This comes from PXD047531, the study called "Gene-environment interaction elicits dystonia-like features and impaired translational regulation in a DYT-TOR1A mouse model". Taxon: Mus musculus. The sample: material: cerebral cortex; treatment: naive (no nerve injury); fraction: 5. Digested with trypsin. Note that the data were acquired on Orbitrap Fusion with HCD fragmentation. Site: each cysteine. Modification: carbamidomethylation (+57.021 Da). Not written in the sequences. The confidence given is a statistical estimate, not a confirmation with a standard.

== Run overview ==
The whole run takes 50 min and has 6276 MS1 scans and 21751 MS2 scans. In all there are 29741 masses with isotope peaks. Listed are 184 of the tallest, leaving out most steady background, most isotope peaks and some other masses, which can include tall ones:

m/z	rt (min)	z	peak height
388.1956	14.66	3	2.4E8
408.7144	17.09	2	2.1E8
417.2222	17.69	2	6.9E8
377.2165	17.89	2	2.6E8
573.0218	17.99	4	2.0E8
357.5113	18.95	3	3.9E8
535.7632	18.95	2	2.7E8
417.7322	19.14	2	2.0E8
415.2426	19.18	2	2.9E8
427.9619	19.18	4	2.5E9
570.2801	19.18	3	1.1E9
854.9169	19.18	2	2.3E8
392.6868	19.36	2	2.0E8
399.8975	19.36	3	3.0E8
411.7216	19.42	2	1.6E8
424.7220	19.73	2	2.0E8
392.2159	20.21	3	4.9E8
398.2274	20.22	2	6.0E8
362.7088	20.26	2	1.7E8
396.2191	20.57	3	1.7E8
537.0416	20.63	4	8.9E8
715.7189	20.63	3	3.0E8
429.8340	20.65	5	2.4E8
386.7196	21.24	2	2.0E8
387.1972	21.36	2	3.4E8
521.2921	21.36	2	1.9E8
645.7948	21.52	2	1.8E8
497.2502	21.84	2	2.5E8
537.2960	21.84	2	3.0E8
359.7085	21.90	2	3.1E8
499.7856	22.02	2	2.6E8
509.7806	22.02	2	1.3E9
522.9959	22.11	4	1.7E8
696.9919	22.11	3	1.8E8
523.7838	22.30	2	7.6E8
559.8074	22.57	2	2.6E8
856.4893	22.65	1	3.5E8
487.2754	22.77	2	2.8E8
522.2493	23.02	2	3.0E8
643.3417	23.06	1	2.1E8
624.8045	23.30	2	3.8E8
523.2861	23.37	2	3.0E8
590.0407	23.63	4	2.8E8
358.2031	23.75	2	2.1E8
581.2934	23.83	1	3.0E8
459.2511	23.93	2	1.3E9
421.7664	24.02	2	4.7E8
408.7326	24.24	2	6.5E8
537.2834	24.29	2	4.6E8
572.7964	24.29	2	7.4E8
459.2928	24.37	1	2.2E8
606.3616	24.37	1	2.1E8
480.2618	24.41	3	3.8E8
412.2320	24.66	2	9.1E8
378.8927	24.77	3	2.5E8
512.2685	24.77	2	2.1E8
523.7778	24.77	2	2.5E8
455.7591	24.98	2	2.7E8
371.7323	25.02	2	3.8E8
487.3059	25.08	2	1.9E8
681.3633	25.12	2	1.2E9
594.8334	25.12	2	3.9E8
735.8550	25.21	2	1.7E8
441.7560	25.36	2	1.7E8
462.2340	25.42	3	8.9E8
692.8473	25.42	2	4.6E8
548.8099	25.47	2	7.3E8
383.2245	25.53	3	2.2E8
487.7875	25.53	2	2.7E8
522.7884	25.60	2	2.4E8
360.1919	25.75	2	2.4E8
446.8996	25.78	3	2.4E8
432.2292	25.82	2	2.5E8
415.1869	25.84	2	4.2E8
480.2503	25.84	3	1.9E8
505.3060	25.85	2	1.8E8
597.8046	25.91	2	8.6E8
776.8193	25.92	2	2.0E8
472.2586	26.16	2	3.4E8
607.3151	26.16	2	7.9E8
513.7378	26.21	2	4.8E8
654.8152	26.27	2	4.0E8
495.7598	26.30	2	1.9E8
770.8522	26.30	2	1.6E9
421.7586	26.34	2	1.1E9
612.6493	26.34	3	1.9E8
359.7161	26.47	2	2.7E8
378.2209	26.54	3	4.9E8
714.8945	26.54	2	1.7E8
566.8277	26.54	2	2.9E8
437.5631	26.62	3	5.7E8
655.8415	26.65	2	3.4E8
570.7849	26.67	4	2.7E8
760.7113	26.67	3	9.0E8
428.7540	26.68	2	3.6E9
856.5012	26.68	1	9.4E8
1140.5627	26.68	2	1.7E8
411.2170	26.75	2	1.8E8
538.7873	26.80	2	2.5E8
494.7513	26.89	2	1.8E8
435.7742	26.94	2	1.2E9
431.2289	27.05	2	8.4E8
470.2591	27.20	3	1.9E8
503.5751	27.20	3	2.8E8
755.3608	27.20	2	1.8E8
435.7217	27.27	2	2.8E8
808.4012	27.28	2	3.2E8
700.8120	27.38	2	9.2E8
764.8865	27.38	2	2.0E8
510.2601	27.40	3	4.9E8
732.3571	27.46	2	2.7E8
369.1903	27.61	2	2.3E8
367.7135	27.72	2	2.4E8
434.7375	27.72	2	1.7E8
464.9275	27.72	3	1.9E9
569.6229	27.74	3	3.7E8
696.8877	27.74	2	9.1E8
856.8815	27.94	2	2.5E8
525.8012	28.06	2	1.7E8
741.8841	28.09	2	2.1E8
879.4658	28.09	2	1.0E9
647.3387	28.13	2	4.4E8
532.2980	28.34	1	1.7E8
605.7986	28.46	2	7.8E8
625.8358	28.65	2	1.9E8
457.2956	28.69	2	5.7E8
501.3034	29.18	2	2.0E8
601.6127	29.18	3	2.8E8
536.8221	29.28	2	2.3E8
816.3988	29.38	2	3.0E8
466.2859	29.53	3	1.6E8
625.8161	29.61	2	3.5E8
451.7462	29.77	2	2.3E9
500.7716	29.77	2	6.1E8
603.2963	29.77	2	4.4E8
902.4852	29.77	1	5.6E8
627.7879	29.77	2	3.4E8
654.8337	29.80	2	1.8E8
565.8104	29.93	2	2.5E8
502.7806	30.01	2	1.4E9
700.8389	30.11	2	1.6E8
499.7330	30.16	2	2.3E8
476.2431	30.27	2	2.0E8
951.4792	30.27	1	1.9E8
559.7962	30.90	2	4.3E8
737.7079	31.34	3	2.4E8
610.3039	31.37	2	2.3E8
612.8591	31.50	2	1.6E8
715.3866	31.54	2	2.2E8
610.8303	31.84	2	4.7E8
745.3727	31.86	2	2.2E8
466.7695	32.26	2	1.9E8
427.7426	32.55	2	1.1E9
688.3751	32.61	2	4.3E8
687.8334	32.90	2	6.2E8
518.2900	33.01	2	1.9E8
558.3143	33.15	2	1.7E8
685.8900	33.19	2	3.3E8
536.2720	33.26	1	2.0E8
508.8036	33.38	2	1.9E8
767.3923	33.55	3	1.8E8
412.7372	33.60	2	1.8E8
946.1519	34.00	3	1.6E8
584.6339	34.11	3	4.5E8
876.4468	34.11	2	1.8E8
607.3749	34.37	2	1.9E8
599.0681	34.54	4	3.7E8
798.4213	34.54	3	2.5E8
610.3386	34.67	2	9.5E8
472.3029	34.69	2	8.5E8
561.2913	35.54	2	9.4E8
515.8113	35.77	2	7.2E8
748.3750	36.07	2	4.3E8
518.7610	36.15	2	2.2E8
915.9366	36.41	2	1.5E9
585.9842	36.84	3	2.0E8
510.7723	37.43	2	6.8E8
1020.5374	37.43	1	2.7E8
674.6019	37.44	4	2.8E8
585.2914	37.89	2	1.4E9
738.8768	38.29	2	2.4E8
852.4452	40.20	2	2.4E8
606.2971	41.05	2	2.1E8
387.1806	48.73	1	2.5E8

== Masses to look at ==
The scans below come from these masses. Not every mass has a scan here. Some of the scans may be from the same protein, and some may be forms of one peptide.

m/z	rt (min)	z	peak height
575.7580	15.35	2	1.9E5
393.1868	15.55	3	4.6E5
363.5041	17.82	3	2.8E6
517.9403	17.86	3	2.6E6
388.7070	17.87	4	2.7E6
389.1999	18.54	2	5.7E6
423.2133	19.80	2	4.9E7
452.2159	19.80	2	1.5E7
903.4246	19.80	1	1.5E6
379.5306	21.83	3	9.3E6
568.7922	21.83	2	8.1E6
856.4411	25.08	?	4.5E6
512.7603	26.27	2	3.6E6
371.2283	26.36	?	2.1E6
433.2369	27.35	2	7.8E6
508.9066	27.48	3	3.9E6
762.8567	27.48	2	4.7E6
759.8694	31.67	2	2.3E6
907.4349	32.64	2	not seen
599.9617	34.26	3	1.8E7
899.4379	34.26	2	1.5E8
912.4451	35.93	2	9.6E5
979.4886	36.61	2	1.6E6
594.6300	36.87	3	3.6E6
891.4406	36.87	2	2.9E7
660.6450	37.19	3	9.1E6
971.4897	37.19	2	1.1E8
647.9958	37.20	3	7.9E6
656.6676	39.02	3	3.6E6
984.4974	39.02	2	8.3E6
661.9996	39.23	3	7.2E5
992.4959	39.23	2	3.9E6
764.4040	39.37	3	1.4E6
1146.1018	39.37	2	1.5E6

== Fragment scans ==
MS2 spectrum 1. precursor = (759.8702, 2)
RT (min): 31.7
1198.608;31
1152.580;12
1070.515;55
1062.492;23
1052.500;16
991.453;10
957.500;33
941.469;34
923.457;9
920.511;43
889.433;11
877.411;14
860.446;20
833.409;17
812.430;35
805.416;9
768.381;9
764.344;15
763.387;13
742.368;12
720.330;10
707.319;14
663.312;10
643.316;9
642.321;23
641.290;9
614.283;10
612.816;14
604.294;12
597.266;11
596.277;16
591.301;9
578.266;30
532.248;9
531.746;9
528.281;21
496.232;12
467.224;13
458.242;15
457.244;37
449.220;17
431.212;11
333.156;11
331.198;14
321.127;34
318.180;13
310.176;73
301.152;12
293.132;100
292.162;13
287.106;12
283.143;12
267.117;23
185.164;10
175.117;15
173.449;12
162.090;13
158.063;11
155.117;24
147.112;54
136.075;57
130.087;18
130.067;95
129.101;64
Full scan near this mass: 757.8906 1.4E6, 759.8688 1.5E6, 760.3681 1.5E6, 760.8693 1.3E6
Sequence: (+26)-MYKEEGLNAFYK - 85%; alternatively something unlisted - 15%
Source protein: Solute carrier family 25 member 3 (Slc25a3, Q8VEM8)
Ions assigned:
m/z 147.112: y1+
m/z 310.176: y2+
m/z 457.244: y3+
m/z 528.281: y4+
m/z 642.321: y5+
m/z 812.430: y7+
m/z 941.469: y8+
m/z 1070.515: y9+
m/z 1198.608: y10+
m/z 158.063: b1+
m/z 321.127: b2+
m/z 449.220: b3+
m/z 578.266: b4+
m/z 877.411: b7+
m/z 991.453: b8+
m/z 496.232: b8++
m/z 1062.492: b9+
m/z 531.746: b9++
m/z 129.101: y1-H2O+
m/z 130.087: y1-NH3+
m/z 923.457: y8-H2O+
m/z 1052.500: y9-H2O+
m/z 431.212: b3-H2O+
m/z 596.277: b10-H2O++
m/z 130.067: a1+
m/z 293.132: a2+
m/z 333.156: internal-NAF
m/z 136.075: Y immonium
m/z 532.248: b9++ isotope

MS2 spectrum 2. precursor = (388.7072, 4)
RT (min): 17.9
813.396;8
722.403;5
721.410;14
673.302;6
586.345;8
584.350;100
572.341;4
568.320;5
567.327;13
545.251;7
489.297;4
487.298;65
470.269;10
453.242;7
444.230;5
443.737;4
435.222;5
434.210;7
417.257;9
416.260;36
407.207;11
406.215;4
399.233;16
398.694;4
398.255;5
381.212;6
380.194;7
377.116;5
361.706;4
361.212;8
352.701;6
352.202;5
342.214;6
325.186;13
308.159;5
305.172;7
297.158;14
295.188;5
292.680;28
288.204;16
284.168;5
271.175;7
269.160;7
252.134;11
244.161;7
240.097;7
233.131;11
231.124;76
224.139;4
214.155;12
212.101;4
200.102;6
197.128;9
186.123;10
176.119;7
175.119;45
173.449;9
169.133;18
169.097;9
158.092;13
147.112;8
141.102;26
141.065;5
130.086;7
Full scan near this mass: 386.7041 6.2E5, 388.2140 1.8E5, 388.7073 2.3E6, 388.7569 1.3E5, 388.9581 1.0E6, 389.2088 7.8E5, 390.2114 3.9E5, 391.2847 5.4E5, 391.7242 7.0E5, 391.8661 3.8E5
Sequence: M(ox)LQQEGKHPAQLR - 99%
Source protein: Pyrroline-5-carboxylate reductase 3 (Pycr3, Q9DCC4)
Ions assigned:
m/z 175.119: y1+
m/z 288.204: y2+
m/z 416.260: y3+
m/z 487.298: y4+
m/z 584.350: y5+
m/z 292.680: y5++
m/z 721.410: y6+
m/z 361.212: y6++
m/z 158.092: y1-NH3+
m/z 271.175: y2-NH3+
m/z 399.233: y3-NH3+
m/z 470.269: y4-NH3+
m/z 567.327: y5-NH3+
m/z 284.168: y5-NH3++
m/z 197.128: b2-CH4SO+
m/z 325.186: b3-CH4SO+
m/z 453.242: b4-CH4SO+
m/z 813.396: b7-H2O+
m/z 233.131: a2+
m/z 141.102: internal-PA-CO
m/z 169.097: internal-PA
m/z 186.123: internal-GK
m/z 200.102: internal-AQ
m/z 297.158: internal-PAQ

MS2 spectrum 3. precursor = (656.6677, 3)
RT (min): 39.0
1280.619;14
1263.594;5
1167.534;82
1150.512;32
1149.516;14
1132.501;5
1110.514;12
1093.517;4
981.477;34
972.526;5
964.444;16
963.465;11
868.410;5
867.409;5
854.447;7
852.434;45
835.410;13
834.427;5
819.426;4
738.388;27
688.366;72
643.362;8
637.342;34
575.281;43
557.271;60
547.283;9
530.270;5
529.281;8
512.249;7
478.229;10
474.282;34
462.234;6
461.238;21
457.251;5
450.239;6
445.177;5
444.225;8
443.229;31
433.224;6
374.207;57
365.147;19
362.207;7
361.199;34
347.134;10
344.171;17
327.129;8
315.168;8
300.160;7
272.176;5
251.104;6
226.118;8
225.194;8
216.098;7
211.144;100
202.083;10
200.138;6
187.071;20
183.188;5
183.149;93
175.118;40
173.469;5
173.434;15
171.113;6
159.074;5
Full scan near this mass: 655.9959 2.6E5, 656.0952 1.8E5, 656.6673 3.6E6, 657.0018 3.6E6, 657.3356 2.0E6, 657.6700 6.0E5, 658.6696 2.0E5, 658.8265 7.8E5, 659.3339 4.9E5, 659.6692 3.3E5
Sequence: (+26)-ALYSNILGEENTYLWR - 90%
Source protein: Solute carrier family 25 member 3 (Slc25a3, Q8VEM8)
Ions assigned:
m/z 175.118: y1+
m/z 361.199: y2+
m/z 474.282: y3+
m/z 637.342: y4+
m/z 738.388: y5+
m/z 852.434: y6+
m/z 981.477: y7+
m/z 1110.514: y8+
m/z 1167.534: y9+
m/z 1280.619: y10+
m/z 211.144: b2+
m/z 374.207: b3+
m/z 461.238: b4+
m/z 575.281: b5+
m/z 688.366: b6+
m/z 344.171: y2-NH3+
m/z 457.251: y3-NH3+
m/z 834.427: y6-H2O+
m/z 835.410: y6-NH3+
m/z 963.465: y7-H2O+
m/z 964.444: y7-NH3+
m/z 1149.516: y9-H2O+
m/z 1150.512: y9-NH3+
m/z 1263.594: y10-NH3+
m/z 443.229: b4-H2O+
m/z 557.271: b5-H2O+
m/z 183.149: a2+
m/z 547.283: a5+
m/z 171.113: internal-LG
m/z 187.071: internal-GE
m/z 202.083: internal-SN
m/z 216.098: internal-NT
m/z 251.104: internal-YS
m/z 315.168: internal-SNI
m/z 347.134: internal-YSN-H2O
m/z 365.147: internal-YSN
m/z 478.229: internal-LYSN

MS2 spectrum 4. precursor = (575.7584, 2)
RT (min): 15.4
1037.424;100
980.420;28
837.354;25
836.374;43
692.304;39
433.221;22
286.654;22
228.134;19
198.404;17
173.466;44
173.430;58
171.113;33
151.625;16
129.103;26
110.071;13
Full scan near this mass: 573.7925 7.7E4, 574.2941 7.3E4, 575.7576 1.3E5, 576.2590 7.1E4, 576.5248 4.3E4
Sequence: IGGSGSDGSNSGR - 90%
Source protein: Protein-L-isoaspartate O-methyltransferase (Pcmt1, E0CYV0)
Ions assigned:
m/z 433.221: y4+
m/z 692.304: y7+
m/z 980.420: y11+
m/z 1037.424: y12+
m/z 171.113: b2+
m/z 228.134: b3+

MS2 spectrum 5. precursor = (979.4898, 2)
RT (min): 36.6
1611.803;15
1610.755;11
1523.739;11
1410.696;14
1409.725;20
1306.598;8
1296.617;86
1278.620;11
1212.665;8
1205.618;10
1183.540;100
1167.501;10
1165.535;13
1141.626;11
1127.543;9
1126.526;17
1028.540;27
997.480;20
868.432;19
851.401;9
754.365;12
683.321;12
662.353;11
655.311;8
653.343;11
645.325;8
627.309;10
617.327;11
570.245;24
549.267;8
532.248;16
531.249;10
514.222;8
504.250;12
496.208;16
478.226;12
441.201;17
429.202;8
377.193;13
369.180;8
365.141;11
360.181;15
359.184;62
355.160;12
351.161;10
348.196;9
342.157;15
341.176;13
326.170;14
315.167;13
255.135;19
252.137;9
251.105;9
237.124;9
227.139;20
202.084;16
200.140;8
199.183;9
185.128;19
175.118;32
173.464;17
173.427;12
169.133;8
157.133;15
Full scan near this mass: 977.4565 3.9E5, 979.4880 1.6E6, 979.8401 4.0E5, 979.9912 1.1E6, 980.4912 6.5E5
Sequence: ALYSNILGEENTYLW(ox)R - 90%
Source protein: Solute carrier family 25 member 3 (Slc25a3, Q8VEM8)
Ions assigned:
m/z 175.118: y1+
m/z 377.193: y2+
m/z 653.343: y4+
m/z 868.432: y6+
m/z 997.480: y7+
m/z 1126.526: y8+
m/z 1183.540: y9+
m/z 1296.617: y10+
m/z 1409.725: y11+
m/z 1523.739: y12+
m/z 1610.755: y13+
m/z 185.128: b2+
m/z 348.196: b3+
m/z 549.267: b5+
m/z 662.353: b6+
m/z 359.184: y2-H2O+
m/z 851.401: y6-NH3+
m/z 1165.535: y9-H2O+
m/z 1278.620: y10-H2O+
m/z 531.249: b5-H2O+
m/z 532.248: b5-NH3+
m/z 645.325: b6-NH3+
m/z 157.133: a2+
m/z 202.084: internal-SN
m/z 251.105: internal-YS
m/z 315.167: internal-SNI
m/z 429.202: internal-LGEE

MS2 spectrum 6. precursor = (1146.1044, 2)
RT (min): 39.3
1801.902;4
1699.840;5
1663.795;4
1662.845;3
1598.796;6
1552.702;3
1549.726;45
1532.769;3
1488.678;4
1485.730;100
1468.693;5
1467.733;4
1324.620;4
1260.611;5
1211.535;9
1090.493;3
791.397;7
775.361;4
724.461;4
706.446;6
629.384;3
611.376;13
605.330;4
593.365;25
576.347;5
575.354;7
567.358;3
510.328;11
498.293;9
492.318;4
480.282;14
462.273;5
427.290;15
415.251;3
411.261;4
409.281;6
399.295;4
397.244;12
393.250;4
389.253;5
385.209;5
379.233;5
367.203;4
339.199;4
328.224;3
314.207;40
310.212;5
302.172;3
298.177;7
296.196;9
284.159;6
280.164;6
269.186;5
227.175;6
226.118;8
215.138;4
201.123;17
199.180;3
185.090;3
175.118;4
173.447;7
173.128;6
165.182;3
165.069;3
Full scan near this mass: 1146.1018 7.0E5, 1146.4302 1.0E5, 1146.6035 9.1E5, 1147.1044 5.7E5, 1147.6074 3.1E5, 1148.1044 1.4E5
Sequence: SLLLTTIPQIGSM(ox)EWSETLR - 99%
Source protein: S-methyl-5'-thioadenosine phosphorylase (Mtap, Q9CQ65)
Ions assigned:
m/z 175.118: y1+
m/z 389.253: y3+
m/z 605.330: y5+
m/z 791.397: y6+
m/z 1211.535: y10+
m/z 1324.620: y11+
m/z 1549.726: y13+
m/z 775.361: y13++
m/z 201.123: b2+
m/z 314.207: b3+
m/z 427.290: b4+
m/z 629.384: b6+
m/z 1260.611: y11-CH4SO+
m/z 1485.730: y13-CH4SO+
m/z 296.196: b3-H2O+
m/z 409.281: b4-H2O+
m/z 510.328: b5-H2O+
m/z 611.376: b6-H2O+
m/z 724.461: b7-H2O+
m/z 173.128: a2+
m/z 399.295: a4+
m/z 310.212: internal-LLT-H2O
m/z 328.224: internal-LLT
m/z 339.199: internal-IPQ

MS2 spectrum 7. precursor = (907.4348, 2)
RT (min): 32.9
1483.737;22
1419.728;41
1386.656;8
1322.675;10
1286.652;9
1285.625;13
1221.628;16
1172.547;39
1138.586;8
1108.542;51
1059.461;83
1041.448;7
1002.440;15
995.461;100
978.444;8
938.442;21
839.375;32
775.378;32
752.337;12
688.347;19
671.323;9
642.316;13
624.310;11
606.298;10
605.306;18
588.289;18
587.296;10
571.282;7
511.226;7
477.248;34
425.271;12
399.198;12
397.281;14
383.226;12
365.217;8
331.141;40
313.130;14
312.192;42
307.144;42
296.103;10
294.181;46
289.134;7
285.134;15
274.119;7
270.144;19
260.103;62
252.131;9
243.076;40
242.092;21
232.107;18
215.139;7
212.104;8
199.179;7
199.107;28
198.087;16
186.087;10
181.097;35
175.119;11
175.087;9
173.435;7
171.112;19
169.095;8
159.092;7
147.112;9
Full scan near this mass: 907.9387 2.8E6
Sequence: GW(ox)APTLIGYSM(ox)QGLCK - 75%; alternatively something unlisted - 25%
Source protein: Solute carrier family 25 member 3 (Slc25a3, Q8VEM8), if the peptide is right
Ions assigned:
m/z 147.112: y1+
m/z 307.144: y2+
m/z 477.248: y4+
m/z 605.306: y5+
m/z 752.337: y6+
m/z 839.375: y7+
m/z 1002.440: y8+
m/z 1059.461: y9+
m/z 1172.547: y10+
m/z 1285.625: y11+
m/z 1386.656: y12+
m/z 1483.737: y13+
m/z 260.103: b2+
m/z 331.141: b3+
m/z 642.316: b6+
m/z 289.134: y2-H2O+
m/z 588.289: y5-NH3+
m/z 688.347: y6-CH4SO+
m/z 775.378: y7-CH4SO+
m/z 938.442: y8-CH4SO+
m/z 995.461: y9-CH4SO+
m/z 1041.448: y9-H2O+
m/z 1108.542: y10-CH4SO+
m/z 1221.628: y11-CH4SO+
m/z 1322.675: y12-CH4SO+
m/z 1419.728: y13-CH4SO+
m/z 242.092: b2-H2O+
m/z 313.130: b3-H2O+
m/z 511.226: b5-H2O+
m/z 624.310: b6-H2O+
m/z 232.107: a2+
m/z 169.095: internal-AP
m/z 171.112: internal-IG
m/z 181.097: internal-PT-H2O
m/z 186.087: internal-QG
m/z 199.107: internal-PT
m/z 215.139: internal-TL
m/z 270.144: internal-APT
m/z 274.119: internal-W(ox)A
m/z 294.181: internal-PTL-H2O
m/z 312.192: internal-PTL
m/z 383.226: internal-APTL
m/z 159.092: W immonium

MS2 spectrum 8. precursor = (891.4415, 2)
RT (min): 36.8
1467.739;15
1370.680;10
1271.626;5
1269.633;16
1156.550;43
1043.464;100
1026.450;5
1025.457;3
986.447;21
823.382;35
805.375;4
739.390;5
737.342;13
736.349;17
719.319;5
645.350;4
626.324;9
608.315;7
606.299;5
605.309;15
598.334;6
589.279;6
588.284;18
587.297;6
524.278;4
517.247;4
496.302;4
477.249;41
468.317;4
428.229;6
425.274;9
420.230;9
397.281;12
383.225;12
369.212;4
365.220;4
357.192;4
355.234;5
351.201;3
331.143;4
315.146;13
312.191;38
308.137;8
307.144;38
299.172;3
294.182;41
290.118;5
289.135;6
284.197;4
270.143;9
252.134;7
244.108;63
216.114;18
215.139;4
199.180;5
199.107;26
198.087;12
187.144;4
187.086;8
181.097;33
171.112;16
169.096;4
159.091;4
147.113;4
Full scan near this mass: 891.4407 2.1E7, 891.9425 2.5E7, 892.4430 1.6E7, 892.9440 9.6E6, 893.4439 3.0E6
Sequence: GWAPTLIGYSMQGLCK - 99%
Source protein: Solute carrier family 25 member 3 (Slc25a3, Q8VEM8)
Ions assigned:
m/z 147.113: y1+
m/z 307.144: y2+
m/z 420.230: y3+
m/z 477.249: y4+
m/z 605.309: y5+
m/z 736.349: y6+
m/z 823.382: y7+
m/z 986.447: y8+
m/z 1043.464: y9+
m/z 1156.550: y10+
m/z 1269.633: y11+
m/z 1370.680: y12+
m/z 1467.739: y13+
m/z 244.108: b2+
m/z 315.146: b3+
m/z 626.324: b6+
m/z 289.135: y2-H2O+
m/z 290.118: y2-NH3+
m/z 588.284: y5-NH3+
m/z 719.319: y6-NH3+
m/z 805.375: y7-H2O+
m/z 1025.457: y9-H2O+
m/z 608.315: b6-H2O+
m/z 216.114: a2+
m/z 598.334: a6+
m/z 169.096: internal-AP
m/z 171.112: internal-IG
m/z 181.097: internal-PT-H2O
m/z 187.144: internal-TL-CO
m/z 199.107: internal-PT
m/z 215.139: internal-TL
m/z 252.134: internal-APT-H2O
m/z 270.143: internal-APT
m/z 284.197: internal-LIG
m/z 294.182: internal-PTL-H2O
m/z 299.172: internal-QGL
m/z 312.191: internal-PTL
m/z 331.143: internal-GLC
m/z 425.274: internal-PTLI
m/z 159.091: W immonium

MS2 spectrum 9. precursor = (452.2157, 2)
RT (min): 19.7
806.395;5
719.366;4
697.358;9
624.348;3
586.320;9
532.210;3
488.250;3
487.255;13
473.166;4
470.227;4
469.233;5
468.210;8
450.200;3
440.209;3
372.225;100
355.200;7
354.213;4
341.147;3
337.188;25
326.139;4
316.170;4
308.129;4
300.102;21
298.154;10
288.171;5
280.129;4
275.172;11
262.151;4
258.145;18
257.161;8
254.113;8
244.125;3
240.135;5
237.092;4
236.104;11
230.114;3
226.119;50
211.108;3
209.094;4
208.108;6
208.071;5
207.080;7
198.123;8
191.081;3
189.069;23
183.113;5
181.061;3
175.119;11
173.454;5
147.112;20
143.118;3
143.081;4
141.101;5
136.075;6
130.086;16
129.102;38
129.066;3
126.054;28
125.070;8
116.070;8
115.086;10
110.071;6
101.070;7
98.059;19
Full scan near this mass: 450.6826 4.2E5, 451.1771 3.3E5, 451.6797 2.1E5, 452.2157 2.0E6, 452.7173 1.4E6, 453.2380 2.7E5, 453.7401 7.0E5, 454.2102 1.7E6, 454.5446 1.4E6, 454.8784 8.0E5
Sequence: (ac)-M(ox)QVDPQK - 90%
Source protein: Solute carrier family 25 member 3 (Slc25a3, Q8VEM8)
Ions assigned:
m/z 147.112: y1+
m/z 275.172: y2+
m/z 372.225: y3+
m/z 487.255: y4+
m/z 244.125: y4++
m/z 586.320: y5+
m/z 532.210: b4+
m/z 129.102: y1-H2O+
m/z 130.086: y1-NH3+
m/z 257.161: y2-H2O+
m/z 258.145: y2-NH3+
m/z 354.213: y3-H2O+
m/z 355.200: y3-NH3+
m/z 469.233: y4-H2O+
m/z 470.227: y4-NH3+
m/z 697.358: y6-NH3+
m/z 254.113: b2-CH4SO+
m/z 300.102: b2-H2O+
m/z 468.210: b4-CH4SO+
m/z 341.147: internal-DPQ
m/z 101.070: Q immonium

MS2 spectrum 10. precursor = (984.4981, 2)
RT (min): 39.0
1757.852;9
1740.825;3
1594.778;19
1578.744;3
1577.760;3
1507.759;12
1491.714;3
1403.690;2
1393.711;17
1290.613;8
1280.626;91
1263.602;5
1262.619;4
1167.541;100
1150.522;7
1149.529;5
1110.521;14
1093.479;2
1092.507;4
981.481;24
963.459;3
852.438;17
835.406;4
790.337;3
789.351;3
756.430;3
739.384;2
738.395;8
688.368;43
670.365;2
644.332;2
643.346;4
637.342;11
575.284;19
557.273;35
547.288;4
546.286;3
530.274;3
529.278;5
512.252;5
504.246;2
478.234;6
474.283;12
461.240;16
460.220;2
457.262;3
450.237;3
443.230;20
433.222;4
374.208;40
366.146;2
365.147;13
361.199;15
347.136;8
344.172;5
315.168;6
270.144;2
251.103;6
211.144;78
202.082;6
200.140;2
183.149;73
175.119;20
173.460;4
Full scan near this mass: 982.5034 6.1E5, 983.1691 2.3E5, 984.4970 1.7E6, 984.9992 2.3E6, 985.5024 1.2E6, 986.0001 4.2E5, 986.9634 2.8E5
Same neutral mass as scan 3, at another charge and at about the same time. The peaks in common include that scan's y3+, y4+, y5+, y6+, y7+, y8+, y9+ and y10+.
Sequence: (+26)-ALYSNILGEENTYLWR - 90%
Source protein: Solute carrier family 25 member 3 (Slc25a3, Q8VEM8)
Ions assigned:
m/z 175.119: y1+
m/z 361.199: y2+
m/z 474.283: y3+
m/z 637.342: y4+
m/z 738.395: y5+
m/z 852.438: y6+
m/z 981.481: y7+
m/z 1110.521: y8+
m/z 1167.541: y9+
m/z 1280.626: y10+
m/z 1393.711: y11+
m/z 1507.759: y12+
m/z 1594.778: y13+
m/z 1757.852: y14+
m/z 211.144: b2+
m/z 374.208: b3+
m/z 461.240: b4+
m/z 575.284: b5+
m/z 688.368: b6+
m/z 344.172: y2-NH3+
m/z 457.262: y3-NH3+
m/z 835.406: y6-NH3+
m/z 1092.507: y8-H2O+
m/z 1149.529: y9-H2O+
m/z 1150.522: y9-NH3+
m/z 1262.619: y10-H2O+
m/z 1263.602: y10-NH3+
m/z 1577.760: y13-NH3+
m/z 1740.825: y14-NH3+
m/z 443.230: b4-H2O+
m/z 557.273: b5-H2O+
m/z 183.149: a2+
m/z 547.288: a5+
m/z 202.082: internal-SN
m/z 251.103: internal-YS
m/z 315.168: internal-SNI
m/z 347.136: internal-YSN-H2O
m/z 365.147: internal-YSN
m/z 478.234: internal-LYSN

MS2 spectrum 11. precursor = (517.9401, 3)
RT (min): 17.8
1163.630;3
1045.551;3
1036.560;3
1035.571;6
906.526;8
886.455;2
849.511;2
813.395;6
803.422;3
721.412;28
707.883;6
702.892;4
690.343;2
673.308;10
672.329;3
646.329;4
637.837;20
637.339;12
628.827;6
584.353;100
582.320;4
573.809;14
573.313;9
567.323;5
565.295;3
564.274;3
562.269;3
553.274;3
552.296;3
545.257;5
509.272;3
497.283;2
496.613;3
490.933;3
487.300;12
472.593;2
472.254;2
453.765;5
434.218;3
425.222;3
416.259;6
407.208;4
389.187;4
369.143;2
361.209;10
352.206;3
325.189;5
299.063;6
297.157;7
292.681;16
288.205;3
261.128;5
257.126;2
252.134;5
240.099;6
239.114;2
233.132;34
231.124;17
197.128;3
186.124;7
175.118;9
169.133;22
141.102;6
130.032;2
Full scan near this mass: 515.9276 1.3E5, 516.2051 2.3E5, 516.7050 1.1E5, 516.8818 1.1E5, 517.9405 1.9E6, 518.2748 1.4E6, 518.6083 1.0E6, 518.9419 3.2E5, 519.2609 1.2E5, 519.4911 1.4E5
The same neutral mass as scan 2, at another charge and at about the same time. Shared peaks include scan 2's y1+, y2+, y3+, y4+, y5+, y5++, y6+ and y6++.
Sequence: M(ox)LQQEGKHPAQLR - 99%
Source protein: Pyrroline-5-carboxylate reductase 3 (Pycr3, Q9DCC4)
Ions assigned:
m/z 175.118: y1+
m/z 288.205: y2+
m/z 416.259: y3+
m/z 487.300: y4+
m/z 584.353: y5+
m/z 292.681: y5++
m/z 721.412: y6+
m/z 361.209: y6++
m/z 849.511: y7+
m/z 906.526: y8+
m/z 453.765: y8++
m/z 1035.571: y9+
m/z 1163.630: y10+
m/z 582.320: y10++
m/z 702.892: y12++
m/z 261.128: b2+
m/z 389.187: b3+
m/z 567.323: y5-NH3+
m/z 573.313: y10-H2O++
m/z 573.809: y10-NH3++
m/z 637.339: y11-H2O++
m/z 637.837: y11-NH3++
m/z 197.128: b2-CH4SO+
m/z 325.189: b3-CH4SO+
m/z 813.395: b7-H2O+
m/z 407.208: b7-H2O++
m/z 233.132: a2+
m/z 186.124: internal-GK
m/z 257.126: internal-QQ
m/z 297.157: internal-PAQ
m/z 434.218: internal-HPAQ

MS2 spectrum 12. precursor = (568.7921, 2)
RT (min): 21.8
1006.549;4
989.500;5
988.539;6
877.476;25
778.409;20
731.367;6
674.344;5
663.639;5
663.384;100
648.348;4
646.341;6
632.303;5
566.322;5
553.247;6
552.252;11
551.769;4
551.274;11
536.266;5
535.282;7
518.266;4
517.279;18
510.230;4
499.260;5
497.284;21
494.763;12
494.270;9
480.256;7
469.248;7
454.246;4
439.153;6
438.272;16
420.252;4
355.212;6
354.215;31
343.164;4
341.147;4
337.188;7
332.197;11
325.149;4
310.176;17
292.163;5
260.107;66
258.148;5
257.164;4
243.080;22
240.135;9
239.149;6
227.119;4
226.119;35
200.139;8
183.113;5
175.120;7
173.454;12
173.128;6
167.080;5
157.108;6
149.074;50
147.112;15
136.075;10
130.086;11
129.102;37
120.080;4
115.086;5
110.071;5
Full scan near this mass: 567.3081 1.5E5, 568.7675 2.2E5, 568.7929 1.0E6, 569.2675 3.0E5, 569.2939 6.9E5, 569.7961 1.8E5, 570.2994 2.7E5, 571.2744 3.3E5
Sequence: MQVDPQKYK - 99%
Source protein: Solute carrier family 25 member 3 (Slc25a3, Q8VEM8)
Ions assigned:
m/z 147.112: y1+
m/z 310.176: y2+
m/z 438.272: y3+
m/z 663.384: y5+
m/z 332.197: y5++
m/z 778.409: y6+
m/z 877.476: y7+
m/z 260.107: b2+
m/z 129.102: y1-H2O+
m/z 130.086: y1-NH3+
m/z 292.163: y2-H2O+
m/z 494.270: y8-H2O++
m/z 494.763: y8-NH3++
m/z 243.080: b2-NH3+
m/z 553.247: b5-H2O+
m/z 226.119: internal-PQ
m/z 341.147: internal-DPQ
m/z 343.164: internal-QVD
m/z 354.215: internal-PQK
m/z 517.279: internal-PQKY
m/z 136.075: Y immonium

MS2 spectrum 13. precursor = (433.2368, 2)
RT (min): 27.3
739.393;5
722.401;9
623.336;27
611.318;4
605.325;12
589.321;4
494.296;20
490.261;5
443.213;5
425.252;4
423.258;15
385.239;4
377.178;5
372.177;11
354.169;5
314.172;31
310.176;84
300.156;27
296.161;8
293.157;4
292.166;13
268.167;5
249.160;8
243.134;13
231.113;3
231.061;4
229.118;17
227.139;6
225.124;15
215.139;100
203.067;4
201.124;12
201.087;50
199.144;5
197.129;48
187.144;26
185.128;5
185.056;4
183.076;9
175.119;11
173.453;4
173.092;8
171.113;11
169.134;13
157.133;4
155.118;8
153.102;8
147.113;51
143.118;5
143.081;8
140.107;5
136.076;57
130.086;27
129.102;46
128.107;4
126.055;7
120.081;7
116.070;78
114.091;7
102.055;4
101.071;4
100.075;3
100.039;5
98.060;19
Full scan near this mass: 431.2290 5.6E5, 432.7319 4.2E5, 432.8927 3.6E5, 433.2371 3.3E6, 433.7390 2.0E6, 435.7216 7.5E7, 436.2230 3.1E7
Sequence: (ac)-TVEALYK - 90%
Source protein: Solute carrier family 25 member 3 (Slc25a3, Q8VEM8)
Ions assigned:
m/z 147.113: y1+
m/z 310.176: y2+
m/z 423.258: y3+
m/z 494.296: y4+
m/z 623.336: y5+
m/z 722.401: y6+
m/z 243.134: b2+
m/z 372.177: b3+
m/z 443.213: b4+
m/z 129.102: y1-H2O+
m/z 130.086: y1-NH3+
m/z 292.166: y2-H2O+
m/z 605.325: y5-H2O+
m/z 225.124: b2-H2O+
m/z 354.169: b3-H2O+
m/z 116.070: a1+
m/z 215.139: a2+
m/z 157.133: internal-AL-CO
m/z 173.092: internal-EA-CO
m/z 183.076: internal-EA-H2O
m/z 185.128: internal-AL
m/z 201.087: internal-EA
m/z 201.124: internal-VE-CO
m/z 229.118: internal-VE
m/z 296.161: internal-EAL-H2O
m/z 300.156: internal-VEA
m/z 314.172: internal-EAL
m/z 102.055: E immonium
m/z 136.076: Y immonium

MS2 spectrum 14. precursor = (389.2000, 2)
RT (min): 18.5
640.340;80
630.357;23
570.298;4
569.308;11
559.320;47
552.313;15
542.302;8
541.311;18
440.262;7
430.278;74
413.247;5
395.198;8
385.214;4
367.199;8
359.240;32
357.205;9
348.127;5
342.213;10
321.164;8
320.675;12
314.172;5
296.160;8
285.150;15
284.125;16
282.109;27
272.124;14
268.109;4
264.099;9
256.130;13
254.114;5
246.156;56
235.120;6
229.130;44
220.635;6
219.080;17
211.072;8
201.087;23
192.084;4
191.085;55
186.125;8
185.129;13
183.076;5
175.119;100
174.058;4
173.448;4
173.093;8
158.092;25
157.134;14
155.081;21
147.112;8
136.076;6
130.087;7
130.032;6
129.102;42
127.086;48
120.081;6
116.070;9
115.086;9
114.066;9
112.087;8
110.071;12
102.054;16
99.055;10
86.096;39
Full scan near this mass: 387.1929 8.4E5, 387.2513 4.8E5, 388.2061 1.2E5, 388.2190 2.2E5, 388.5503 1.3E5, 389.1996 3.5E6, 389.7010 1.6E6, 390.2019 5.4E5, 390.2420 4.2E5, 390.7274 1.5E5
Sequence: M(ox)AEAIAR - 99%
Source protein: Pyrroline-5-carboxylate reductase 3 (Pycr3, Q9DCC4)
Ions assigned:
m/z 175.119: y1+
m/z 246.156: y2+
m/z 359.240: y3+
m/z 430.278: y4+
m/z 559.320: y5+
m/z 630.357: y6+
m/z 219.080: b2+
m/z 158.092: y1-NH3+
m/z 229.130: y2-NH3+
m/z 342.213: y3-NH3+
m/z 413.247: y4-NH3+
m/z 541.311: y5-H2O+
m/z 155.081: b2-CH4SO+
m/z 284.125: b3-CH4SO+
m/z 191.085: a2+
m/z 157.134: internal-AI-CO
m/z 173.093: internal-AE-CO
m/z 183.076: internal-AE-H2O
m/z 185.129: internal-AI
m/z 201.087: internal-AE
m/z 254.114: internal-AEA-H2O
m/z 272.124: internal-AEA
m/z 296.160: internal-EAI-H2O
m/z 314.172: internal-EAI
m/z 86.096: L/I immonium
m/z 102.054: E immonium
m/z 112.087: R-NH3 immonium

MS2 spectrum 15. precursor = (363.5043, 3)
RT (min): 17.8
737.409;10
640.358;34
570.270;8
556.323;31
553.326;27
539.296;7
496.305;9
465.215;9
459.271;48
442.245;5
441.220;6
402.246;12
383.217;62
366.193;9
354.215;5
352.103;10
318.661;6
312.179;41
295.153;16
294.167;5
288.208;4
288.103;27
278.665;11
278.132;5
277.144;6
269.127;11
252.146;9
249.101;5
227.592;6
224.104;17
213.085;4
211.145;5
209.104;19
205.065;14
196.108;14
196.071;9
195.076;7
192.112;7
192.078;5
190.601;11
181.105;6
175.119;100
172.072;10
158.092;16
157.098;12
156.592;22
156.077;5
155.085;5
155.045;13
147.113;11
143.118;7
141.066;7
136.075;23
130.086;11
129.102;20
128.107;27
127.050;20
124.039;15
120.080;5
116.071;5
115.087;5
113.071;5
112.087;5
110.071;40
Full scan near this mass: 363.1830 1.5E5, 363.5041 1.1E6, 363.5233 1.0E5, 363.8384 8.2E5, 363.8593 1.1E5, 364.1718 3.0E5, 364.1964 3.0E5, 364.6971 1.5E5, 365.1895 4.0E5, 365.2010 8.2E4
Sequence: M(ox)GM(ox)PSGLAHR - 99%
Source protein: Pyrroline-5-carboxylate reductase 3 (Pycr3, Q9DCC4)
Ions assigned:
m/z 175.119: y1+
m/z 312.179: y2+
m/z 156.592: y2++
m/z 383.217: y3+
m/z 192.112: y3++
m/z 496.305: y4+
m/z 553.326: y5+
m/z 640.358: y6+
m/z 737.409: y7+
m/z 205.065: b2+
m/z 352.103: b3+
m/z 158.092: y1-NH3+
m/z 294.167: y2-H2O+
m/z 295.153: y2-NH3+
m/z 366.193: y3-NH3+
m/z 141.066: b2-CH4SO+
m/z 288.103: b3-CH4SO+
m/z 209.104: internal-AH
m/z 110.071: H immonium
m/z 112.087: R-NH3 immonium

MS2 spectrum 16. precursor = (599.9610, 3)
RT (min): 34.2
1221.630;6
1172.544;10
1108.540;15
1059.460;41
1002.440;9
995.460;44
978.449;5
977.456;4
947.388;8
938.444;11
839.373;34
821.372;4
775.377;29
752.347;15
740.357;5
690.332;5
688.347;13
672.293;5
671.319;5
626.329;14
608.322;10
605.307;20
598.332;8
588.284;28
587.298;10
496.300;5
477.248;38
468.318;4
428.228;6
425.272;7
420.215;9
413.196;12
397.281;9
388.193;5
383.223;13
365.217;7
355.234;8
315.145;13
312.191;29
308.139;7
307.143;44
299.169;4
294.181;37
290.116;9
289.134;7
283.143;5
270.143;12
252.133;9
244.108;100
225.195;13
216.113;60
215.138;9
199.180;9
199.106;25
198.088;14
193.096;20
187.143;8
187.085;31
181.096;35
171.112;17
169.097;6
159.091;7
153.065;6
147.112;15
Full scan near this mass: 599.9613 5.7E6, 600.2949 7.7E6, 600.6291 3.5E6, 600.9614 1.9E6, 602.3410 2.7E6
Against scan 8, this peptide measures about 15.99 Da heavier. The peaks in common include that scan's b2+, b3+, b6+, y1+, y2+, y4+ and y5+. Moved by the same mass: scan 8's y6+ to 752.347, y7+ to 839.373, y8+ to 1002.440, y9+ to 1059.460, y10+ to 1172.544.
Sequence: GWAPTLIGYSM(ox)QGLCK - 99%
Source protein: Solute carrier family 25 member 3 (Slc25a3, Q8VEM8)
Ions assigned:
m/z 147.112: y1+
m/z 307.143: y2+
m/z 477.248: y4+
m/z 605.307: y5+
m/z 752.347: y6+
m/z 839.373: y7+
m/z 1002.440: y8+
m/z 1059.460: y9+
m/z 1172.544: y10+
m/z 244.108: b2+
m/z 315.145: b3+
m/z 626.329: b6+
m/z 289.134: y2-H2O+
m/z 290.116: y2-NH3+
m/z 588.284: y5-NH3+
m/z 688.347: y6-CH4SO+
m/z 775.377: y7-CH4SO+
m/z 821.372: y7-H2O+
m/z 938.444: y8-CH4SO+
m/z 995.460: y9-CH4SO+
m/z 1108.540: y10-CH4SO+
m/z 1221.630: y11-CH4SO+
m/z 608.322: b6-H2O+
m/z 216.113: a2+
m/z 598.332: a6+
m/z 169.097: internal-AP
m/z 171.112: internal-IG
m/z 181.096: internal-PT-H2O
m/z 187.143: internal-TL-CO
m/z 199.106: internal-PT
m/z 215.138: internal-TL
m/z 252.133: internal-APT-H2O
m/z 270.143: internal-APT
m/z 294.181: internal-PTL-H2O
m/z 299.169: internal-QGL
m/z 312.191: internal-PTL
m/z 425.272: internal-PTLI
m/z 159.091: W immonium

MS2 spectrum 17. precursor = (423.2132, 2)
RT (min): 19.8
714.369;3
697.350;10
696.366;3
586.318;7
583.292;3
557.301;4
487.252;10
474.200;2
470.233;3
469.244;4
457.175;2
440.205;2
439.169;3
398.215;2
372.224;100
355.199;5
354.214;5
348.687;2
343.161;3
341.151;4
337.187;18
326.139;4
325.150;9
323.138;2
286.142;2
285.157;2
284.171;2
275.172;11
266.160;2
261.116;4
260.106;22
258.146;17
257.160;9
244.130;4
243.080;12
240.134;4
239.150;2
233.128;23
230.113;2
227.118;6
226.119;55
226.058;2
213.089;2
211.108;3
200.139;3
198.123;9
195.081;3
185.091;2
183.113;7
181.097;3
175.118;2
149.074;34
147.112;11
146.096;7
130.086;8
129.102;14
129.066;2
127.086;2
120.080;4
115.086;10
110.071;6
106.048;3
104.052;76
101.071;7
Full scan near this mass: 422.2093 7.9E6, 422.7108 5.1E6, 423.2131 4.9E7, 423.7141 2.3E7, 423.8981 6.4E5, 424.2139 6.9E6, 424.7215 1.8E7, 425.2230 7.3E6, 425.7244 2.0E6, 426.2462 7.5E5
Compared with scan 12, the neutral mass is about 291.16 Da lighter. The peaks in common include scan 12's b2+ and y1+. Moved by the same mass: scan 12's y5+ to 372.224 (y3+ here), y6+ to 487.252 (y4+ here), y7+ to 586.318 (y5+ here).
Sequence: MQVDPQK - 99%
Source protein: Solute carrier family 25 member 3 (Slc25a3, Q8VEM8)
Ions assigned:
m/z 147.112: y1+
m/z 275.172: y2+
m/z 372.224: y3+
m/z 487.252: y4+
m/z 244.130: y4++
m/z 586.318: y5+
m/z 714.369: y6+
m/z 260.106: b2+
m/z 474.200: b4+
m/z 129.102: y1-H2O+
m/z 130.086: y1-NH3+
m/z 257.160: y2-H2O+
m/z 258.146: y2-NH3+
m/z 354.214: y3-H2O+
m/z 355.199: y3-NH3+
m/z 469.244: y4-H2O+
m/z 470.233: y4-NH3+
m/z 696.366: y6-H2O+
m/z 697.350: y6-NH3+
m/z 348.687: y6-H2O++
m/z 243.080: b2-NH3+
m/z 457.175: b4-NH3+
m/z 185.091: internal-DP-CO
m/z 198.123: internal-PQ-CO
m/z 213.089: internal-DP
m/z 226.119: internal-PQ
m/z 343.161: internal-QVD
m/z 101.071: Q immonium
m/z 104.052: M immonium

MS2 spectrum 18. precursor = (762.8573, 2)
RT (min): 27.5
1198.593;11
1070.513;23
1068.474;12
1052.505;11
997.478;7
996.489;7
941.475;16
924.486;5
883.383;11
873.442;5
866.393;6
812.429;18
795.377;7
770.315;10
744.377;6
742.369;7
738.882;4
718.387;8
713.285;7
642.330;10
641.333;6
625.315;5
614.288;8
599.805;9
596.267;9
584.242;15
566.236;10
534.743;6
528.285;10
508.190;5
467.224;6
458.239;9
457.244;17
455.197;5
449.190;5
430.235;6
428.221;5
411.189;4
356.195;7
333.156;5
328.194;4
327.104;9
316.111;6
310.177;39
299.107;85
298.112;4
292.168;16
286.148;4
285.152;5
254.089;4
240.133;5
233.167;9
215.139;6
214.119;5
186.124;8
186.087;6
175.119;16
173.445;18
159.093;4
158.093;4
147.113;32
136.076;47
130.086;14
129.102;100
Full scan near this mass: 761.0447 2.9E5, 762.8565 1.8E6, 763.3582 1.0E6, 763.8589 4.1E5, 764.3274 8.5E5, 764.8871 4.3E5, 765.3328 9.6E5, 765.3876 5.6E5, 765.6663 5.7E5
Compared with scan 1, the neutral mass is about 5.97 Da heavier. Shared peaks include that scan's y2+, y3+, y4+, y5+, y7+, y8+, y9+ and y10+. Shifted by that mass: that scan's b2+ to 327.104, b3+ to 455.197, b4+ to 584.242, b7+ to 883.383, b9+ to 1068.474.
Sequence: M(diox)YKEEGLNAFYK - 85%; alternatively something unlisted - 15%
Source protein: Solute carrier family 25 member 3 (Slc25a3, Q8VEM8)
Ions assigned:
m/z 147.113: y1+
m/z 310.177: y2+
m/z 457.244: y3+
m/z 528.285: y4+
m/z 642.330: y5+
m/z 812.429: y7+
m/z 941.475: y8+
m/z 1070.513: y9+
m/z 1198.593: y10+
m/z 599.805: y10++
m/z 327.104: b2+
m/z 455.197: b3+
m/z 584.242: b4+
m/z 713.285: b5+
m/z 770.315: b6+
m/z 883.383: b7+
m/z 1068.474: b9+
m/z 534.743: b9++
m/z 129.102: y1-H2O+
m/z 130.086: y1-NH3+
m/z 292.168: y2-H2O+
m/z 1052.505: y9-H2O+
m/z 566.236: b4-H2O+
m/z 299.107: a2+
m/z 158.093: internal-NA-CO
m/z 186.087: internal-NA
m/z 333.156: internal-NAF
m/z 356.195: internal-GLNA
m/z 136.076: Y immonium

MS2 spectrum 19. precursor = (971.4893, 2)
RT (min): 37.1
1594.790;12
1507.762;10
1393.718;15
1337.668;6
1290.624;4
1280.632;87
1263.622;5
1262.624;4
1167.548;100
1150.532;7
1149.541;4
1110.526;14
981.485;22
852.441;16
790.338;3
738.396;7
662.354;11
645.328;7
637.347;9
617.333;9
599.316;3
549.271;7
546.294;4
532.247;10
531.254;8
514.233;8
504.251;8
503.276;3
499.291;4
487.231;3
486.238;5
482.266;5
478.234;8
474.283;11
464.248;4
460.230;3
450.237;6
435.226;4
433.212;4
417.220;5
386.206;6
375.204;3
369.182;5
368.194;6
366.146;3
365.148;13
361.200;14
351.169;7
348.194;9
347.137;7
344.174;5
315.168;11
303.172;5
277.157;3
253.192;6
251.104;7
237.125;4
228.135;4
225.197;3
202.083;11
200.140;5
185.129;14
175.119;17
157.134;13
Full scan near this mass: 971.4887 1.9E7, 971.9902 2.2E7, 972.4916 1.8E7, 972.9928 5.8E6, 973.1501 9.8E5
Relative to scan 5, this peptide measures about 16.00 Da lighter. The peaks in common include that scan's b2+, b3+, b5+, b6+ and y1+. Moved by the same mass: that scan's y2+ to 361.200, y4+ to 637.347, y6+ to 852.441, y7+ to 981.485, y8+ to 1110.526.
Sequence: ALYSNILGEENTYLWR - 99%
Source protein: Solute carrier family 25 member 3 (Slc25a3, Q8VEM8)
Ions assigned:
m/z 175.119: y1+
m/z 361.200: y2+
m/z 474.283: y3+
m/z 637.347: y4+
m/z 738.396: y5+
m/z 852.441: y6+
m/z 981.485: y7+
m/z 1110.526: y8+
m/z 1167.548: y9+
m/z 1280.632: y10+
m/z 1393.718: y11+
m/z 1507.762: y12+
m/z 1594.790: y13+
m/z 185.129: b2+
m/z 348.194: b3+
m/z 435.226: b4+
m/z 549.271: b5+
m/z 662.354: b6+
m/z 344.174: y2-NH3+
m/z 1149.541: y9-H2O+
m/z 1262.624: y10-H2O+
m/z 417.220: b4-H2O+
m/z 531.254: b5-H2O+
m/z 532.247: b5-NH3+
m/z 645.328: b6-NH3+
m/z 157.134: a2+
m/z 200.140: internal-NI-CO
m/z 202.083: internal-SN
m/z 228.135: internal-NI
m/z 251.104: internal-YS
m/z 277.157: internal-LY
m/z 315.168: internal-SNI
m/z 347.137: internal-YSN-H2O
m/z 365.148: internal-YSN
m/z 478.234: internal-LYSN
m/z 1263.622: y10-H2O+ isotope

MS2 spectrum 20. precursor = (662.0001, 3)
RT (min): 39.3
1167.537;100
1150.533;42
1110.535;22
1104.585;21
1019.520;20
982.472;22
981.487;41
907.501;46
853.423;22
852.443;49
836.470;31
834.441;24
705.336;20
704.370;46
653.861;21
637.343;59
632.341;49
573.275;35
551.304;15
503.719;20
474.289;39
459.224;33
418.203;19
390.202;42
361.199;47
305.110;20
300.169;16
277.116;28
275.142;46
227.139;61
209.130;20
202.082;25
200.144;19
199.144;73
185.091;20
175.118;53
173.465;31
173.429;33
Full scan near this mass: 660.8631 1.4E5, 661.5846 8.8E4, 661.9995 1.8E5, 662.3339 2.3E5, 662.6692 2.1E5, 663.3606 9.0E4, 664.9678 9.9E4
Compared with scan 19, the neutral mass is about 42.01 Da heavier. Recurring here: that scan's y1+, y2+, y3+, y4+, y6+, y7+, y8+ and y9+. Shifted by that mass: that scan's b2+ to 227.139, b3+ to 390.202, b6+ to 704.370.
Sequence: (ac)-ALYSNILGEENTYLWR - 90%
Source protein: Solute carrier family 25 member 3 (Slc25a3, Q8VEM8)
Ions assigned:
m/z 175.118: y1+
m/z 361.199: y2+
m/z 474.289: y3+
m/z 637.343: y4+
m/z 852.443: y6+
m/z 981.487: y7+
m/z 1110.535: y8+
m/z 1167.537: y9+
m/z 227.139: b2+
m/z 390.202: b3+
m/z 704.370: b6+
m/z 834.441: y6-H2O+
m/z 418.203: y6-NH3++
m/z 1150.533: y9-NH3+
m/z 209.130: b2-H2O+
m/z 459.224: b4-H2O+
m/z 573.275: b5-H2O+
m/z 199.144: a2+
m/z 202.082: internal-SN
m/z 300.169: internal-LW

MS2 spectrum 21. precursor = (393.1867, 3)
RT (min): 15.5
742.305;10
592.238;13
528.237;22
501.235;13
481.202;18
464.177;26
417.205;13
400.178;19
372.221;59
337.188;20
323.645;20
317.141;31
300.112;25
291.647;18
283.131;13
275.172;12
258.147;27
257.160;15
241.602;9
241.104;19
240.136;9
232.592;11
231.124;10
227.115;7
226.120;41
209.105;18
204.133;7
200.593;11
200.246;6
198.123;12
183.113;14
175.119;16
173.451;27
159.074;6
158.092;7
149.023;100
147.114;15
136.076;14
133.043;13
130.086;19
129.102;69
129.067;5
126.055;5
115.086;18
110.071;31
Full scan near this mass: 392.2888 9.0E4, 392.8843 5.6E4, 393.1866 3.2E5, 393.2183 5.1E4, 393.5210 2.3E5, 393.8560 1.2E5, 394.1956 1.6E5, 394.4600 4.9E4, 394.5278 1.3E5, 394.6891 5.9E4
Relative to scan 17, the neutral mass is about 332.13 Da heavier. Recurring here: scan 17's y1+ and y2+. Moved by the same mass: that scan's b2+ to 592.238 (b4+ here).
Sequence: CRM(ox)QVDPQK - 99%
Source protein: Solute carrier family 25 member 3 (Slc25a3, Q8VEM8)
Ions assigned:
m/z 147.114: y1+
m/z 275.172: y2+
m/z 317.141: b2+
m/z 159.074: b2++
m/z 464.177: b3+
m/z 232.592: b3++
m/z 592.238: b4+
m/z 129.102: y1-H2O+
m/z 130.086: y1-NH3+
m/z 257.160: y2-H2O+
m/z 258.147: y2-NH3+
m/z 300.112: b2-NH3+
m/z 400.178: b3-CH4SO+
m/z 528.237: b4-CH4SO+
m/z 133.043: a1+

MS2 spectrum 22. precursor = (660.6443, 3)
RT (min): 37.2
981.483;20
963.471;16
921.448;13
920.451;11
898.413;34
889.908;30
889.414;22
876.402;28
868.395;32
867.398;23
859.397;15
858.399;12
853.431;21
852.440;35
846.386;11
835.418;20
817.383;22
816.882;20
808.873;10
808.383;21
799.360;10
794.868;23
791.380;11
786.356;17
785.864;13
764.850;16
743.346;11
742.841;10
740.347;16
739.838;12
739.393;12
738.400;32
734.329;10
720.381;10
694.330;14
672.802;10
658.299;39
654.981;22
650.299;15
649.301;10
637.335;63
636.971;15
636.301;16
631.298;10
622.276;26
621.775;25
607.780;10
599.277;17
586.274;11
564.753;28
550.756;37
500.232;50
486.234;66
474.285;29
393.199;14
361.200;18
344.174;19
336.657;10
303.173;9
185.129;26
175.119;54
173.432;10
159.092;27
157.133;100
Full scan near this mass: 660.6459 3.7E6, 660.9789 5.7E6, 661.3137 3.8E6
Against scan 19, the neutral mass is about 37.95 Da heavier. Recurring here: that scan's b2+, y1+, y2+, y3+, y4+, y5+, y6+ and y7+.
Sequence: ALYSNILGEENTYLWR with a calcium ion in place of two protons (+37.947 Da) (unlocalised) - 90%
Source protein: Solute carrier family 25 member 3 (Slc25a3, Q8VEM8)
Ions assigned:
m/z 175.119: y1+
m/z 361.200: y2+
m/z 474.285: y3+
m/z 637.335: y4+
m/z 738.400: y5+
m/z 852.440: y6+
m/z 981.483: y7+
m/z 816.882: y13++
m/z 898.413: y14++
m/z 599.277: y14+++
m/z 636.971: y15+++
m/z 185.129: b2+
m/z 344.174: y2-NH3+
m/z 720.381: y5-H2O+
m/z 835.418: y6-NH3+
m/z 963.471: y7-H2O+
m/z 764.850: y12-NH3++
m/z 889.414: y14-H2O++
m/z 157.133: a2+
m/z 654.981: precursor-NH3+++
m/z 159.092: W immonium
m/z 817.383: y13++ isotope
m/z 889.908: y14-H2O++ isotope

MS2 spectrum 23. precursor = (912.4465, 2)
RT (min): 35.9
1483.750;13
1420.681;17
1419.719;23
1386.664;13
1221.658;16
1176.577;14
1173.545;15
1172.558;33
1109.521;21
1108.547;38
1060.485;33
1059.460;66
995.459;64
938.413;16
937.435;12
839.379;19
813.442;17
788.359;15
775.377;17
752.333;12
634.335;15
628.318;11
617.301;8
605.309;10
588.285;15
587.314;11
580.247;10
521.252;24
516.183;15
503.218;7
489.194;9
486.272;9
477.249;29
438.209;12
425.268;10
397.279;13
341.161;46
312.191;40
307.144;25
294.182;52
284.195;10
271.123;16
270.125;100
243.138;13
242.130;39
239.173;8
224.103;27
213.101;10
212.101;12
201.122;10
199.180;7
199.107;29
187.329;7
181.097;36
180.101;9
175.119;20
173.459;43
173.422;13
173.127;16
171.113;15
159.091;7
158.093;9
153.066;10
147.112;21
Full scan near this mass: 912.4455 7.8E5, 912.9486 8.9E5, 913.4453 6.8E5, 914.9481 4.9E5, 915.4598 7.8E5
Compared with scan 16, the neutral mass is about 26.02 Da heavier. The peaks in common include scan 16's y1+, y2+, y4+, y5+, y6+, y7+, y9+ and y10+. Moved by the same mass: that scan's b2+ to 270.125, b3+ to 341.161.
Sequence: (+26)-GWAPTLIGYSM(ox)QGLCK - 90%
Source protein: Solute carrier family 25 member 3 (Slc25a3, Q8VEM8)
Ions assigned:
m/z 147.112: y1+
m/z 307.144: y2+
m/z 477.249: y4+
m/z 605.309: y5+
m/z 752.333: y6+
m/z 839.379: y7+
m/z 1059.460: y9+
m/z 1172.558: y10+
m/z 1386.664: y12+
m/z 1483.750: y13+
m/z 270.125: b2+
m/z 341.161: b3+
m/z 438.209: b4+
m/z 588.285: y5-NH3+
m/z 775.377: y7-CH4SO+
m/z 995.459: y9-CH4SO+
m/z 1108.547: y10-CH4SO+
m/z 521.252: b5-H2O+
m/z 634.335: b6-H2O+
m/z 242.130: a2+
m/z 284.195: internal-LIG
m/z 294.182: internal-PTL-H2O
m/z 312.191: internal-PTL
m/z 159.091: W immonium

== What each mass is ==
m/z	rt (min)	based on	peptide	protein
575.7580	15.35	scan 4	IGGSGSDGSNSGR	Pcmt1
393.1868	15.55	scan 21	CRM(ox)QVDPQK	Slc25a3
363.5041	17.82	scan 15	M(ox)GM(ox)PSGLAHR	Pycr3
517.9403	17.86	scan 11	M(ox)LQQEGKHPAQLR	Pycr3
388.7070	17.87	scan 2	M(ox)LQQEGKHPAQLR	Pycr3
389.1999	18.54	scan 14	M(ox)AEAIAR	Pycr3
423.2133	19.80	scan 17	MQVDPQK	Slc25a3
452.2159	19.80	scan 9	(ac)-M(ox)QVDPQK	Slc25a3
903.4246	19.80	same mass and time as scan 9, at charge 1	(ac)-M(ox)QVDPQK	Slc25a3
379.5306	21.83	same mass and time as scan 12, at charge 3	MQVDPQKYK	Slc25a3
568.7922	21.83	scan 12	MQVDPQKYK	Slc25a3
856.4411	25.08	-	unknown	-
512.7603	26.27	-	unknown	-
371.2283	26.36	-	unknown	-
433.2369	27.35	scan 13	(ac)-TVEALYK	Slc25a3
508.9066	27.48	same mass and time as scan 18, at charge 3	M(diox)YKEEGLNAFYK	Slc25a3
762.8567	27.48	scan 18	M(diox)YKEEGLNAFYK	Slc25a3
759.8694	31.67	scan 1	(+26)-MYKEEGLNAFYK	Slc25a3
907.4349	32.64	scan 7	GW(ox)APTLIGYSM(ox)QGLCK (uncertain)	Slc25a3, if the peptide is right
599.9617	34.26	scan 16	GWAPTLIGYSM(ox)QGLCK	Slc25a3
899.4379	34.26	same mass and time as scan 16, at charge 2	GWAPTLIGYSM(ox)QGLCK	Slc25a3
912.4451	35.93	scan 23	(+26)-GWAPTLIGYSM(ox)QGLCK	Slc25a3
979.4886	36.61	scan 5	ALYSNILGEENTYLW(ox)R	Slc25a3
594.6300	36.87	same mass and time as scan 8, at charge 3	GWAPTLIGYSMQGLCK	Slc25a3
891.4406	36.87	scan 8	GWAPTLIGYSMQGLCK	Slc25a3
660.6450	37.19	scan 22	ALYSNILGEENTYLWR with a calcium ion in place of two protons (+37.947 Da); the site is not settled	Slc25a3
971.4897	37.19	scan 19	ALYSNILGEENTYLWR	Slc25a3
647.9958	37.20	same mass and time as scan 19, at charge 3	ALYSNILGEENTYLWR	Slc25a3
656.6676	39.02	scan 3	(+26)-ALYSNILGEENTYLWR	Slc25a3
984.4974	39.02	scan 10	(+26)-ALYSNILGEENTYLWR	Slc25a3
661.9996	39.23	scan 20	(ac)-ALYSNILGEENTYLWR	Slc25a3
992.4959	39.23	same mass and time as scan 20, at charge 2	(ac)-ALYSNILGEENTYLWR	Slc25a3
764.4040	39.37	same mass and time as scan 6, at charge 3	SLLLTTIPQIGSM(ox)EWSETLR	Mtap
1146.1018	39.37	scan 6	SLLLTTIPQIGSM(ox)EWSETLR	Mtap

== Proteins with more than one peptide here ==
- Scans 1, 3, 5, 8, 9, 10, 12, 13, 16, 17, 18, 19, 20, 21, 22 and 23: 7 peptides of Solute carrier family 25 member 3 (Slc25a3, Q8VEM8). These scans cover residues 86-96, 117-132, 141-156, 202-213 and 236-242 of its 357 residues. Scan 7 may belong here too.
- Scans 2, 11, 14 and 15: 3 peptides of Pyrroline-5-carboxylate reductase 3 (Pycr3, Q9DCC4). These scans cover residues 19-25, 198-207 and 219-231 of its 274 residues.